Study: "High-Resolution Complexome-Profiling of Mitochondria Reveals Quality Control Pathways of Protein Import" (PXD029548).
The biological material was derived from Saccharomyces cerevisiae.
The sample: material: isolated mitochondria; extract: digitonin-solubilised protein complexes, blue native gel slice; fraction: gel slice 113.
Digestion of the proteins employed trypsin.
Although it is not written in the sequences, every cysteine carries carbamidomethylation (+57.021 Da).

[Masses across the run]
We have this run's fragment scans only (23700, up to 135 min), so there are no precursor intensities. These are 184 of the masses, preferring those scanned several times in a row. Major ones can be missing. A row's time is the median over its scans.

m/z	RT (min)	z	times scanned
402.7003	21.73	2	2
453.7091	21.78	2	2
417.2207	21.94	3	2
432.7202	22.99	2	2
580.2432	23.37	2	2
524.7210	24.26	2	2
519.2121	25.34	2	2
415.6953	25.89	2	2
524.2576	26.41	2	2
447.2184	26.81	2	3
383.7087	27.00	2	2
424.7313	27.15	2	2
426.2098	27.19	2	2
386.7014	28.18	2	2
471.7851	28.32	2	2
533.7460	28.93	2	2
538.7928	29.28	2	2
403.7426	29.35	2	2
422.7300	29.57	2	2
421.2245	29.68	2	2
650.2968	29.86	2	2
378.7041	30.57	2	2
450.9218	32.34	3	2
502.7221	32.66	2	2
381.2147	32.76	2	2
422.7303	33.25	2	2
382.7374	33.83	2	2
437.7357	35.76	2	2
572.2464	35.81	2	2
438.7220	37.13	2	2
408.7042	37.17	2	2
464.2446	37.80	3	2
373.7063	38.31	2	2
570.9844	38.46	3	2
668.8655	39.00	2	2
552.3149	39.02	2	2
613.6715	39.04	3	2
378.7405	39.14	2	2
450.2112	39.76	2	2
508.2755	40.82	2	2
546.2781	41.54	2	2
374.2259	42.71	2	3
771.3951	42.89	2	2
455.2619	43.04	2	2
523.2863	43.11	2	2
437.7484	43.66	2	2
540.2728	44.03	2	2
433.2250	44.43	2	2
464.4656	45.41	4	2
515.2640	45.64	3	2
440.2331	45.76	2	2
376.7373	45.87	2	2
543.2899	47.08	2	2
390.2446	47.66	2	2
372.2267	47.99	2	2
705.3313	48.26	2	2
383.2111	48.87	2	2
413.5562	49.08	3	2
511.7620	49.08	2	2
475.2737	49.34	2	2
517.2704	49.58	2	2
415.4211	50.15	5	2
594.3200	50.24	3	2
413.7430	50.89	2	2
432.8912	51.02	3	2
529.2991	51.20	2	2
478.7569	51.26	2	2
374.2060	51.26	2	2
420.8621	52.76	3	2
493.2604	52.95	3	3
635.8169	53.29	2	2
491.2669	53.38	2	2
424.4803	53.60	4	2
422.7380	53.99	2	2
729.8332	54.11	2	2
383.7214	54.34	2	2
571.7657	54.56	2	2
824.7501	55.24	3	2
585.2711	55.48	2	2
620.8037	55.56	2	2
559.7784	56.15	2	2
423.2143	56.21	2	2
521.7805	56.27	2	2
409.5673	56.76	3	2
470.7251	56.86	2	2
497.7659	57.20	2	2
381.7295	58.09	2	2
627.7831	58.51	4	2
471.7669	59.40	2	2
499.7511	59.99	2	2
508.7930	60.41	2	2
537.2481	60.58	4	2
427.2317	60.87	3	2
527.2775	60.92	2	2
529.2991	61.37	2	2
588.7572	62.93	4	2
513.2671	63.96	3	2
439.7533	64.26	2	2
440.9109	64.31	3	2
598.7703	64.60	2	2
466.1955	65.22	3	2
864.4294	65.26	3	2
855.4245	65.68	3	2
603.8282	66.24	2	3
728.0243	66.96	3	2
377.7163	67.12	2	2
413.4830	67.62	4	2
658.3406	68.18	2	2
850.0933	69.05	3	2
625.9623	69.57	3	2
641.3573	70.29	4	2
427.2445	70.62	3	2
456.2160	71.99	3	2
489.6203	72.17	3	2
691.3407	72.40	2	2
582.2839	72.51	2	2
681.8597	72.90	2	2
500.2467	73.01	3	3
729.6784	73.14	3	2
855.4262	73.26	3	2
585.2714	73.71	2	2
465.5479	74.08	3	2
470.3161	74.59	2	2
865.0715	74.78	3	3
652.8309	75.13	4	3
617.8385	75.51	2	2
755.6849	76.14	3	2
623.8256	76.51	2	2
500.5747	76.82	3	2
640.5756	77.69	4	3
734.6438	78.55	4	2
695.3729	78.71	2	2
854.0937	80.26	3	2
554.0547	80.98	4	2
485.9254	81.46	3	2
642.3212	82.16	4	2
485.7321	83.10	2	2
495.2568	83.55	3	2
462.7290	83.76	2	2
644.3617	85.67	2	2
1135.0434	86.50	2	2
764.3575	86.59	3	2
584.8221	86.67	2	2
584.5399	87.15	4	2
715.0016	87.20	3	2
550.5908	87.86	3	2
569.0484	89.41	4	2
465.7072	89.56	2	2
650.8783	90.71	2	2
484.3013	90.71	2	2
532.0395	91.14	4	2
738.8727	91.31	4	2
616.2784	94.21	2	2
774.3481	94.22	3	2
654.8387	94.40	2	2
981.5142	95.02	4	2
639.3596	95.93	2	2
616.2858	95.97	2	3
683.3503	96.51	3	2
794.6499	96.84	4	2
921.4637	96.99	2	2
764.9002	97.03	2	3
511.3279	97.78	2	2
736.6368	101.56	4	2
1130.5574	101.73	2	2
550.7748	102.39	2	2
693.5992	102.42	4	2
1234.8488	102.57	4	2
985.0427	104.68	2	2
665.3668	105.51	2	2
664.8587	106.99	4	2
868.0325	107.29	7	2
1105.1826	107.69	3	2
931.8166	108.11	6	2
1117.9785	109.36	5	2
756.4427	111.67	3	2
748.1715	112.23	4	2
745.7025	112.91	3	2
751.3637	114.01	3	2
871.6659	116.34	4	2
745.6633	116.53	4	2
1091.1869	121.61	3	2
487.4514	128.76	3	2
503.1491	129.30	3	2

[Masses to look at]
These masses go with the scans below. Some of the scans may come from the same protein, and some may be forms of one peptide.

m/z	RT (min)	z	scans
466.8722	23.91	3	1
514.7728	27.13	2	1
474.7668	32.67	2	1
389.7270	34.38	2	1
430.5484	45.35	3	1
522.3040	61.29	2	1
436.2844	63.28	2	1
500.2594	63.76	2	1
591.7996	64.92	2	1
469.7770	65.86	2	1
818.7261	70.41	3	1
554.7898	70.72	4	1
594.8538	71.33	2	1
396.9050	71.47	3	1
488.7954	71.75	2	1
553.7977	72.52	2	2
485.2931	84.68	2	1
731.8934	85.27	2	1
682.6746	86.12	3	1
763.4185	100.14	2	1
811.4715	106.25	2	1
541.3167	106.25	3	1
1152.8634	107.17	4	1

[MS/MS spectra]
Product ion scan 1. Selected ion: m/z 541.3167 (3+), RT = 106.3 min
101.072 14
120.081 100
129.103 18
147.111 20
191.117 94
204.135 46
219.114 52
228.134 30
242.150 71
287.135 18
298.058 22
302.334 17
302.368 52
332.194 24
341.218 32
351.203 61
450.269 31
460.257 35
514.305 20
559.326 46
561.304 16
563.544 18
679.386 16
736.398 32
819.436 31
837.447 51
Best hit: AFIQVIITGTQVFGK (99%)
Protein: Mitochondrial import inner membrane translocase subunit TIM16 (PAM16, P42949)
Explained peaks: immonium Q at 101.072 | immonium F at 120.081 | y1-H2O at 129.103 | y1 at 147.111 | a2 at 191.117 | y2 at 204.135 | b2 at 219.114 | internal-QV at 228.134 | internal-IQ at 242.150 | internal-GTQ at 287.135 | b3 at 332.194 | internal-IQV at 341.218 | y3 at 351.203 | y4 at 450.269 | b4 at 460.257 | b5 at 559.326 | y5-NH3 at 561.304 | y6 at 679.386 | y7 at 736.398 | y8-H2O at 819.436 | y8 at 837.447

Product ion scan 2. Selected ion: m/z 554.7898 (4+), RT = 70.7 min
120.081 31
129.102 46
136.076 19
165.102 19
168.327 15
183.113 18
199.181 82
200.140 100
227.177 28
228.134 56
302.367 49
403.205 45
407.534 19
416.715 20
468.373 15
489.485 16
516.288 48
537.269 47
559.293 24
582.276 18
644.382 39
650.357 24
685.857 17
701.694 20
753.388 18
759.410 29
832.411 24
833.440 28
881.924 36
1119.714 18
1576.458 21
Best hit: ILNIEESKGDLNMDKINNR (90%)
Protein: Mitochondrial import inner membrane translocase subunit TIM16 (PAM16, P42949)
Explained peaks: a2 at 199.181 | b2 at 227.177 | y3 at 403.205 | y4 at 516.288 | y9^2 at 559.293 | y5 at 644.382 | y18^3 at 701.694 | y6 at 759.410 | y15^2 at 881.924

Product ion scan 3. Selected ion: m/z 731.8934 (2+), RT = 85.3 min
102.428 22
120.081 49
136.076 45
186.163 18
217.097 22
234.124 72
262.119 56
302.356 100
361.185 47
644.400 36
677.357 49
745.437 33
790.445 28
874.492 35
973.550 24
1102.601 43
Best hit: NFVEVETPILSSK (99%)
Protein: Lysine--tRNA ligase, mitochondrial (MSK1, P32048)
Explained peaks: immonium F at 120.081 | a2 at 234.124 | b2 at 262.119 | b3 at 361.185 | y6 at 644.400 | y7 at 745.437 | y8 at 874.492 | y9 at 973.550 | y10 at 1102.601

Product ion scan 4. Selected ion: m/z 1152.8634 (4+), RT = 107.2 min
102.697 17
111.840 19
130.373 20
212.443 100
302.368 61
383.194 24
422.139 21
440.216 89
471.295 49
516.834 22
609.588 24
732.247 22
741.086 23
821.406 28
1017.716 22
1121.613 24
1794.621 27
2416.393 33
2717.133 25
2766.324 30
Best hit: unassigned

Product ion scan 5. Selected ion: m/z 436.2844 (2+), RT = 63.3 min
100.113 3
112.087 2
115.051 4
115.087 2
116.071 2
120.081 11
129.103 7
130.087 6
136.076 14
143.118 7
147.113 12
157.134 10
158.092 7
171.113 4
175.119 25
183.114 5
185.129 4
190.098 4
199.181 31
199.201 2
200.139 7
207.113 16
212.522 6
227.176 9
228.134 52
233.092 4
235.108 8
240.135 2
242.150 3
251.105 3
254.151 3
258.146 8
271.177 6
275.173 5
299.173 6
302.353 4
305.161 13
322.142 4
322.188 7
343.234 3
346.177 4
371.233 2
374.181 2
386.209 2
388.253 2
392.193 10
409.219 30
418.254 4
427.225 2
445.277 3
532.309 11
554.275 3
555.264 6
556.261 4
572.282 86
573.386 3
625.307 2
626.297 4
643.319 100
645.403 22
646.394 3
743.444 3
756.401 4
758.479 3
Best hit: LIISGLQK (99%)
Protein: Lysine--tRNA ligase, mitochondrial (MSK1, P32048)
Explained peaks: y1-H2O at 129.103 | y1-NH3 at 130.087 | y1 at 147.113 | a2 at 199.181 | b2 at 227.176 | y2-NH3 at 258.146 | y2 at 275.173 | y3-NH3 at 371.233 | y3 at 388.253 | y4 at 445.277 | y5 at 532.309 | y7 at 758.479

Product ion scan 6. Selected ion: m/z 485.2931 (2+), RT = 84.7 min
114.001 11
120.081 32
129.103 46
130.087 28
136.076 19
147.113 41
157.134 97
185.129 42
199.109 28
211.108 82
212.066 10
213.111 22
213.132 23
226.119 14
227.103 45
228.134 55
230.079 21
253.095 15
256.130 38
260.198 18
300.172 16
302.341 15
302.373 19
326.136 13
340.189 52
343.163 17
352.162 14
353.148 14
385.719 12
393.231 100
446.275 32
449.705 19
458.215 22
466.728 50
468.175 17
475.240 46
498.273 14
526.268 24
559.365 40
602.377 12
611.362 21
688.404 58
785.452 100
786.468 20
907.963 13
Best hit: IAPELWLK (99%)
Protein: Lysine--tRNA ligase, mitochondrial (MSK1, P32048)
Explained peaks: y1-H2O at 129.103 | y1-NH3 at 130.087 | y1 at 147.113 | a2 at 157.134 | b2 at 185.129 | y2 at 260.198 | internal-PEL at 340.189 | y6^2 at 393.231 | y3 at 446.275 | internal-PELW at 526.268 | y4 at 559.365 | y5 at 688.404 | y6 at 785.452

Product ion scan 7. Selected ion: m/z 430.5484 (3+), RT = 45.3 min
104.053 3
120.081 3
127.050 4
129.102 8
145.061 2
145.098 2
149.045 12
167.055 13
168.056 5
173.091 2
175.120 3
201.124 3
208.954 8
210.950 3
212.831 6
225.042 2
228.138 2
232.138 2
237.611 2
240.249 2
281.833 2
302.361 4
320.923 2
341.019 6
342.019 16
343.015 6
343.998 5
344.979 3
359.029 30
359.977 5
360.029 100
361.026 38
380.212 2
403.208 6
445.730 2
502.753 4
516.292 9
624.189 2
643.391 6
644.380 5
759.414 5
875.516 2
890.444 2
Relative to scan 2, this peptide measures about 926.51 Da lighter. Recurring here: scan 2's y3, y4, y5 and y6.
Best hit: GDLNMDKINNR (90%)
Protein: Mitochondrial import inner membrane translocase subunit TIM16 (PAM16, P42949)
Explained peaks: immonium M at 104.053 | a2 at 145.061 | y1 at 175.120 | y6^2 at 380.212 | y3 at 403.208 | y7^2 at 445.730 | y8^2 at 502.753 | y4 at 516.292 | y5 at 644.380 | y6 at 759.414 | y7 at 890.444

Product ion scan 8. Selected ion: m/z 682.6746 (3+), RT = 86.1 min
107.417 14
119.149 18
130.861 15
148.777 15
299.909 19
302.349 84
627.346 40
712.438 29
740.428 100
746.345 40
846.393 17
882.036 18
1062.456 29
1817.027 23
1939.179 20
Best hit: RIEEVLPFGCVDDVNRQ (90%)
Protein: Lysine--tRNA ligase, mitochondrial (MSK1, P32048)
Explained peaks: b5 at 627.346 | a6 at 712.438 | b6 at 740.428 | y6 at 746.345 | y9 at 1062.456

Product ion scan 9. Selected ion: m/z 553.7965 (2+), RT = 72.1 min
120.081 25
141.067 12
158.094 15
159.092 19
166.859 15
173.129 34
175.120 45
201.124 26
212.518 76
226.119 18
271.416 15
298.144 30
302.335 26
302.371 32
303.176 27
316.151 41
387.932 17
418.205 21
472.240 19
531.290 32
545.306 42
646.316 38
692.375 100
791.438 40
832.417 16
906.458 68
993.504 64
Best hit: LSDVFLEQR (99%)
Protein: Lysine--tRNA ligase, mitochondrial (MSK1, P32048)
Explained peaks: immonium F at 120.081 | y1-NH3 at 158.094 | a2 at 173.129 | y1 at 175.120 | b2 at 201.124 | b3-H2O at 298.144 | y2 at 303.176 | b3 at 316.151 | y4 at 545.306 | y5 at 692.375 | y6 at 791.438 | y8 at 993.504

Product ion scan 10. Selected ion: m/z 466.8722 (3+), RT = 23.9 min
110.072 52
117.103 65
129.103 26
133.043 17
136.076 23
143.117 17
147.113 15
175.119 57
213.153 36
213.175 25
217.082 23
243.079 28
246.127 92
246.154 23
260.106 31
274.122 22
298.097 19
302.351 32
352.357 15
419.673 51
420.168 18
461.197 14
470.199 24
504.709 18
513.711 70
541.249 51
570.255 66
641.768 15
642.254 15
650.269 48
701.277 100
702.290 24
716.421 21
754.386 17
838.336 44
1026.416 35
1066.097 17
Best hit: VCISTHCHNDR (99%)
Protein: 2-isopropylmalate synthase (LEU4, P06208) (or a close relative)
Explained peaks: immonium H at 110.072 | immonium C(cam) at 133.043 | y1 at 175.119 | internal-CI-CO at 246.127 | b2 at 260.106 | internal-CI at 274.122 | internal-HC at 298.097 | y6^2 at 419.673 | precursor-NH3^3 at 461.197 | y7^2 at 470.199 | y8-H2O^2 at 504.709 | y8^2 at 513.711 | y4 at 541.249 | y9^2 at 570.255 | y10^2 at 650.269 | y5 at 701.277 | y6 at 838.336 | y8 at 1026.416

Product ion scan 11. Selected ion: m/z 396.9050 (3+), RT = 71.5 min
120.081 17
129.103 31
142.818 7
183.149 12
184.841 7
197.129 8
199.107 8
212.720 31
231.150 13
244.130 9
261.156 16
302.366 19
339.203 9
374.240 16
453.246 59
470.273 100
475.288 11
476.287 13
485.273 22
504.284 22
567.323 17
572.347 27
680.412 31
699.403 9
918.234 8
Best hit: KVEFLPTLNK (99%)
Protein: Lysine--tRNA ligase, mitochondrial (MSK1, P32048)
Explained peaks: immonium F at 120.081 | y1-H2O at 129.103 | y2-NH3 at 244.130 | y2 at 261.156 | b3-H2O at 339.203 | y3 at 374.240 | y4 at 475.288 | a4 at 476.287 | b4 at 504.284 | y5 at 572.347

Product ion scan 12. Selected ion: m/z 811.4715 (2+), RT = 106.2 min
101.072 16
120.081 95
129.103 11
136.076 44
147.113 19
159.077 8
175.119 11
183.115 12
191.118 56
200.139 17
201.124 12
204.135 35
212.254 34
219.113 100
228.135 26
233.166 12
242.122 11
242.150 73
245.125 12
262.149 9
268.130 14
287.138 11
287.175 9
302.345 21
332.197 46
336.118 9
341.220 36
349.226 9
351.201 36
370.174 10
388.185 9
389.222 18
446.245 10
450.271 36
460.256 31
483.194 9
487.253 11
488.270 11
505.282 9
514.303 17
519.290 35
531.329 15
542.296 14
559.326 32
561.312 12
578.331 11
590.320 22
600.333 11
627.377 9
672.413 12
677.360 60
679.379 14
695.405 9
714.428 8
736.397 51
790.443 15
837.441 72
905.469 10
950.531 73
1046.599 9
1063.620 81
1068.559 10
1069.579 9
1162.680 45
Same neutral mass as scan 1, in a different charge state and at about the same time. The peaks in common include that scan's b5, y1, y2, y3, y4, y6, y7 and y8.
Best hit: AFIQVIITGTQVFGK (99%)
Protein: Mitochondrial import inner membrane translocase subunit TIM16 (PAM16, P42949)
Explained peaks: immonium Q at 101.072 | immonium F at 120.081 | y1-H2O at 129.103 | y1 at 147.113 | internal-TG at 159.077 | a2 at 191.118 | internal-QV-CO at 200.139 | y2 at 204.135 | b2 at 219.113 | internal-QV at 228.135 | internal-IQ at 242.150 | internal-GTQ at 287.138 | b3 at 332.197 | internal-IQV at 341.220 | y3 at 351.201 | internal-TGTQ at 388.185 | internal-FIQ at 389.222 | y4 at 450.271 | b4 at 460.256 | a5 at 531.329 | b5-NH3 at 542.296 | b5 at 559.326 | y5 at 578.331 | b6 at 672.413 | y6 at 679.379 | y7 at 736.397 | y8 at 837.441 | y9 at 950.531 | y10-NH3 at 1046.599 | y10 at 1063.620 | y11 at 1162.680
Probable co-eluting peptide: SPTFVGDLTMAHEGIVGGAEFGYDISAGSISR (4+, m/z 811.14): y1 at 175.119 | y2 at 262.149 | y5 at 519.290 | y7 at 677.360 | y8 at 790.443 | y9 at 905.469

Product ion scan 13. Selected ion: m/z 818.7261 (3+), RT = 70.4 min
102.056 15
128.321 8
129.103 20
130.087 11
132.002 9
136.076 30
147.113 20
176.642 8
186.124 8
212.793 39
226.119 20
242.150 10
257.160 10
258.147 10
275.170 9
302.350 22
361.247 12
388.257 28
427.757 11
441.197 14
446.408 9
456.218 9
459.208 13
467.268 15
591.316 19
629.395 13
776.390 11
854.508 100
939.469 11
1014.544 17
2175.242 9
Best hit: GKEYINAYEEENCPQLQLQK (99%)
Protein: Lysine--tRNA ligase, mitochondrial (MSK1, P32048)
Explained peaks: immonium E at 102.056 | y1-H2O at 129.103 | y1-NH3 at 130.087 | immonium Y at 136.076 | y1 at 147.113 | b2 at 186.124 | internal-PQ at 226.119 | internal-QL at 242.150 | y2-H2O at 257.160 | y2-NH3 at 258.147 | y2 at 275.170 | y3 at 388.257 | y7^2 at 427.757 | b5 at 591.316 | y5 at 629.395 | b7 at 776.390 | y7 at 854.508 | b8 at 939.469 | y8 at 1014.544

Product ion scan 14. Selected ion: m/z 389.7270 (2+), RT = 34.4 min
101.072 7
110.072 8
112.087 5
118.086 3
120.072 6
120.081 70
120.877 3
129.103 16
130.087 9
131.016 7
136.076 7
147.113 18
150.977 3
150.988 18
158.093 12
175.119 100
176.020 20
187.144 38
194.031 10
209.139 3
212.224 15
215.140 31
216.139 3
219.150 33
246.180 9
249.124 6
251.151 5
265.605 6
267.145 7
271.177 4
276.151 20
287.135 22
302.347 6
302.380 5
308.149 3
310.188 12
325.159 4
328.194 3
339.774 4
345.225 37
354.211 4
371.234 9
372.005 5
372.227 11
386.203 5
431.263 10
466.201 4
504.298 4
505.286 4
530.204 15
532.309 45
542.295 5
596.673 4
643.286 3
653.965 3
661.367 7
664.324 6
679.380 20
Best hit: VFTGQVK (85%)
Protein: 2-isopropylmalate synthase (LEU4, P06208)
Explained peaks: immonium Q at 101.072 | immonium F at 120.081 | y1-H2O at 129.103 | y1-NH3 at 130.087 | y1 at 147.113 | a2 at 219.150 | y2 at 246.180 | internal-TGQ at 287.135 | internal-TGQV at 386.203 | y4 at 431.263 | y5 at 532.309 | y6-H2O at 661.367 | y6 at 679.380

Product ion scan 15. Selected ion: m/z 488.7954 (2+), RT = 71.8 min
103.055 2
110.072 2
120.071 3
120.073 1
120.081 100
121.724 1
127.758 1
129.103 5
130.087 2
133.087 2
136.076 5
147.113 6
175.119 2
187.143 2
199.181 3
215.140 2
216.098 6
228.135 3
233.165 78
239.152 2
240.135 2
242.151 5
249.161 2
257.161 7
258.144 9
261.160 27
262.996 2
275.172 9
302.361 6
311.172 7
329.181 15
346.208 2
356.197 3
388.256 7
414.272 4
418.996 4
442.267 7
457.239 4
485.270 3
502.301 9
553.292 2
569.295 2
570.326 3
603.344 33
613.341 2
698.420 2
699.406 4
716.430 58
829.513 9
Best hit: FLITNLQK (99%)
Protein: Lysine--tRNA ligase, mitochondrial (MSK1, P32048)
Explained peaks: immonium F at 120.081 | y1-H2O at 129.103 | y1-NH3 at 130.087 | y1 at 147.113 | internal-IT-CO at 187.143 | internal-IT at 215.140 | internal-TN at 216.098 | internal-NL at 228.135 | a2 at 233.165 | internal-LQ at 242.151 | y2-H2O at 257.161 | y2-NH3 at 258.144 | b2 at 261.160 | y2 at 275.172 | internal-ITN-H2O at 311.172 | internal-ITN at 329.181 | y3 at 388.256 | internal-LITN at 442.267 | internal-TNLQ at 457.239 | y4-NH3 at 485.270 | y4 at 502.301 | y5 at 603.344 | y6-H2O at 698.420 | y6-NH3 at 699.406 | y6 at 716.430 | y7 at 829.513

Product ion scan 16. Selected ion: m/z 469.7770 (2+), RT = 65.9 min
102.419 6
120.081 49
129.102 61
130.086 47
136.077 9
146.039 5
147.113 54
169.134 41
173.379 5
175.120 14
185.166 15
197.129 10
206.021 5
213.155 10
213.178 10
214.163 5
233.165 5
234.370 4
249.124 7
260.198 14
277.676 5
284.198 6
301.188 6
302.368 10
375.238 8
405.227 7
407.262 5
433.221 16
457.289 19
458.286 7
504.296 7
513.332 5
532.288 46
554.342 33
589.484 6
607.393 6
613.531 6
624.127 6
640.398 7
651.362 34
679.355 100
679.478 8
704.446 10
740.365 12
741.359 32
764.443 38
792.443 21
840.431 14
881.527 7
Best hit: RFEVFIK (90%)
Protein: Lysine--tRNA ligase, mitochondrial (MSK1, P32048)
Explained peaks: immonium F at 120.081 | y1-H2O at 129.102 | y1-NH3 at 130.086 | y1 at 147.113 | y2 at 260.198 | a3 at 405.227 | y3 at 407.262 | b3 at 433.221 | a4 at 504.296 | b4 at 532.288 | a5 at 651.362 | b5 at 679.355 | y6-H2O at 764.443 | b6 at 792.443

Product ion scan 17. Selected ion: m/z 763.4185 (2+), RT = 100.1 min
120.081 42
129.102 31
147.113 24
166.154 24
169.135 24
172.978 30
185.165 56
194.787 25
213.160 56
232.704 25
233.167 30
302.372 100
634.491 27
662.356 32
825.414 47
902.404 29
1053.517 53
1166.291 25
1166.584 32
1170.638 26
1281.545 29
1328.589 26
Best hit: IVFIDLYNGSSGLK (90%)
Protein: Lysine--tRNA ligase, mitochondrial (MSK1, P32048)
Explained peaks: immonium F at 120.081 | y1-H2O at 129.102 | y1 at 147.113 | a2 at 185.165 | b2 at 213.160 | y7 at 662.356 | y8 at 825.414 | y10 at 1053.517 | y11 at 1166.584

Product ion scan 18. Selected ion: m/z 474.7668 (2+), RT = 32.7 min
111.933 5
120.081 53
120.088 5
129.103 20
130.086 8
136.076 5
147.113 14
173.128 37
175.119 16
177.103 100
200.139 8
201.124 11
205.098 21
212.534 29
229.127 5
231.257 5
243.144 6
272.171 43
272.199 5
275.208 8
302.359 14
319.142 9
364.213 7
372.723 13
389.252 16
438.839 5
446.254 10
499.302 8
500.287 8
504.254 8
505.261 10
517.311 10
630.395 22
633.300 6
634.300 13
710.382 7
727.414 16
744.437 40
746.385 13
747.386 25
Best hit: GFNLQNKK (99%)
Protein: 2-isopropylmalate synthase (LEU4, P06208)
Explained peaks: immonium F at 120.081 | y1-H2O at 129.103 | y1-NH3 at 130.086 | y1 at 147.113 | a2 at 177.103 | b2 at 205.098 | internal-NK at 243.144 | y2 at 275.208 | b3 at 319.142 | y6-NH3^2 at 364.213 | y6^2 at 372.723 | y3 at 389.252 | y7^2 at 446.254 | y4-H2O at 499.302 | y4-NH3 at 500.287 | y4 at 517.311 | y5 at 630.395 | y6-NH3 at 727.414 | y6 at 744.437

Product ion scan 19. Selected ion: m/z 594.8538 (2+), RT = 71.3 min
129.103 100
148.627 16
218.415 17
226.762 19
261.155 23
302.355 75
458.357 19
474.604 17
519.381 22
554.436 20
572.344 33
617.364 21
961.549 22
Best hit: KVEFLPTLNK (90%)
Protein: Lysine--tRNA ligase, mitochondrial (MSK1, P32048)
Explained peaks: y1-H2O at 129.103 | y2 at 261.155 | y5 at 572.344 | b5 at 617.364 | y8 at 961.549

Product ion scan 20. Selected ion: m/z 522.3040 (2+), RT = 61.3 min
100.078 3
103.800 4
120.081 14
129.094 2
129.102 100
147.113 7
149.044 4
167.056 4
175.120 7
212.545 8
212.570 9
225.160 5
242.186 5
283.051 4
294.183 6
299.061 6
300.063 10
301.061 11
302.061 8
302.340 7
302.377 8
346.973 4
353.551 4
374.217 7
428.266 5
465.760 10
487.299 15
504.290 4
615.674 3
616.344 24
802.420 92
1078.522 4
Best hit: LKWELAQR (99%)
Protein: Mitochondrial import inner membrane translocase subunit TIM16 (PAM16, P42949)
Explained peaks: y1 at 175.120 | b2-NH3 at 225.160 | b2 at 242.186 | y3 at 374.217 | b3 at 428.266 | y7^2 at 465.760 | y4 at 487.299 | y5 at 616.344 | y6 at 802.420

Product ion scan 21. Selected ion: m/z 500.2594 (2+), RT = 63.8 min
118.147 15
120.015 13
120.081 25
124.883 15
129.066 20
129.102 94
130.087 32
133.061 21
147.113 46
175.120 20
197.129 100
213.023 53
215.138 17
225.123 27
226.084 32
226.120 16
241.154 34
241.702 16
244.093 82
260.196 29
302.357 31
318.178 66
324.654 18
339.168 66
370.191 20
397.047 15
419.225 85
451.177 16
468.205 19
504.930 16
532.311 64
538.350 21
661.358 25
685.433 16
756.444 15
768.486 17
Best hit: (pyro)-QINELTGNK (99%)
Protein: Lysine--tRNA ligase, mitochondrial (MSK1, P32048)
Explained peaks: y1-H2O at 129.102 | y1-NH3 at 130.087 | y1 at 147.113 | a2 at 197.129 | internal-LT at 215.138 | b2 at 225.123 | internal-NE-H2O at 226.084 | internal-NE at 244.093 | y3 at 318.178 | b3 at 339.168 | y4 at 419.225 | b4 at 468.205 | y5 at 532.311 | y6 at 661.358

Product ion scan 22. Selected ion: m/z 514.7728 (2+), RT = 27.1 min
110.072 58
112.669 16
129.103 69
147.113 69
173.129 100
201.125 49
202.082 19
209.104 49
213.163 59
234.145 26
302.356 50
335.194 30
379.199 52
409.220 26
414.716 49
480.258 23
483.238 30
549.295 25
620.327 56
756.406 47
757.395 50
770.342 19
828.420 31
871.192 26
Best hit: SLAHAVDTSK (99%)
Protein: Lysine--tRNA ligase, mitochondrial (MSK1, P32048)
Explained peaks: immonium H at 110.072 | y1-H2O at 129.103 | y1 at 147.113 | a2 at 173.129 | b2 at 201.125 | internal-AH at 209.104 | y2 at 234.145 | y3 at 335.194 | y7^2 at 379.199 | b4 at 409.220 | y8^2 at 414.716 | b5 at 480.258 | y5 at 549.295 | y6 at 620.327 | y7 at 757.395 | y8 at 828.420

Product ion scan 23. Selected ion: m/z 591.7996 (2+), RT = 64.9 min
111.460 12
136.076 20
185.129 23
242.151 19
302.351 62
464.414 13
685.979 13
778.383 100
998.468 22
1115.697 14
Best hit: ALGYPGFSQSR (90%)
Protein: Lysine--tRNA ligase, mitochondrial (MSK1, P32048)
Explained peaks: immonium Y at 136.076 | b2 at 185.129 | b3 at 242.151 | y7 at 778.383 | y9 at 998.468

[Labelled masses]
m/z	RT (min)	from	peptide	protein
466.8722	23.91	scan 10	VCISTHCHNDR	LEU4 (or a close relative)
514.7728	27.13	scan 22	SLAHAVDTSK	MSK1
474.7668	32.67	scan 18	GFNLQNKK	LEU4
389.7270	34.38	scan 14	VFTGQVK	LEU4
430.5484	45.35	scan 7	GDLNMDKINNR	PAM16
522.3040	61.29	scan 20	LKWELAQR	PAM16
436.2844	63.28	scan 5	LIISGLQK	MSK1
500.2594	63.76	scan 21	(pyro)-QINELTGNK	MSK1
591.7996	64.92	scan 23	ALGYPGFSQSR	MSK1
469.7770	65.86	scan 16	RFEVFIK	MSK1
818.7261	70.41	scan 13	GKEYINAYEEENCPQLQLQK	MSK1
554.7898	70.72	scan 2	ILNIEESKGDLNMDKINNR	PAM16
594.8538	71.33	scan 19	KVEFLPTLNK	MSK1
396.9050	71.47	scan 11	KVEFLPTLNK	MSK1
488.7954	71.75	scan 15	FLITNLQK	MSK1
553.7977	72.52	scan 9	LSDVFLEQR	MSK1
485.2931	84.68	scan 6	IAPELWLK	MSK1
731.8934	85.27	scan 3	NFVEVETPILSSK	MSK1
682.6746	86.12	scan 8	RIEEVLPFGCVDDVNRQ	MSK1
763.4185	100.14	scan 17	IVFIDLYNGSSGLK	MSK1
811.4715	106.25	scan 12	AFIQVIITGTQVFGK	PAM16
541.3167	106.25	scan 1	AFIQVIITGTQVFGK	PAM16
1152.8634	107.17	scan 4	unknown	-

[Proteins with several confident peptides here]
- Scans 1, 2, 7, 12 and 20: 4 peptides of Mitochondrial import inner membrane translocase subunit TIM16 (PAM16, P42949). These scans cover residues 5-19, 61-79 and 108-115 of its 149 residues.
- Scans 3, 5, 6, 8, 9, 11, 13, 15, 16, 17, 19, 21, 22 and 23: 13 peptides of Lysine--tRNA ligase, mitochondrial (MSK1, P32048). These scans cover residues 30-39, 117-130, 169-179, 245-257, 280-287, 289-296, 342-349, 378-387, 437-445, 478-504, 510-518 and 560-576 of its 576 residues.
- Scans 10, 14 and 18: 3 peptides of 2-isopropylmalate synthase (LEU4, P06208). These scans cover residues 270-280, 376-383 and 496-502 of its 619 residues. 1 of the peptides could also come from a close relative.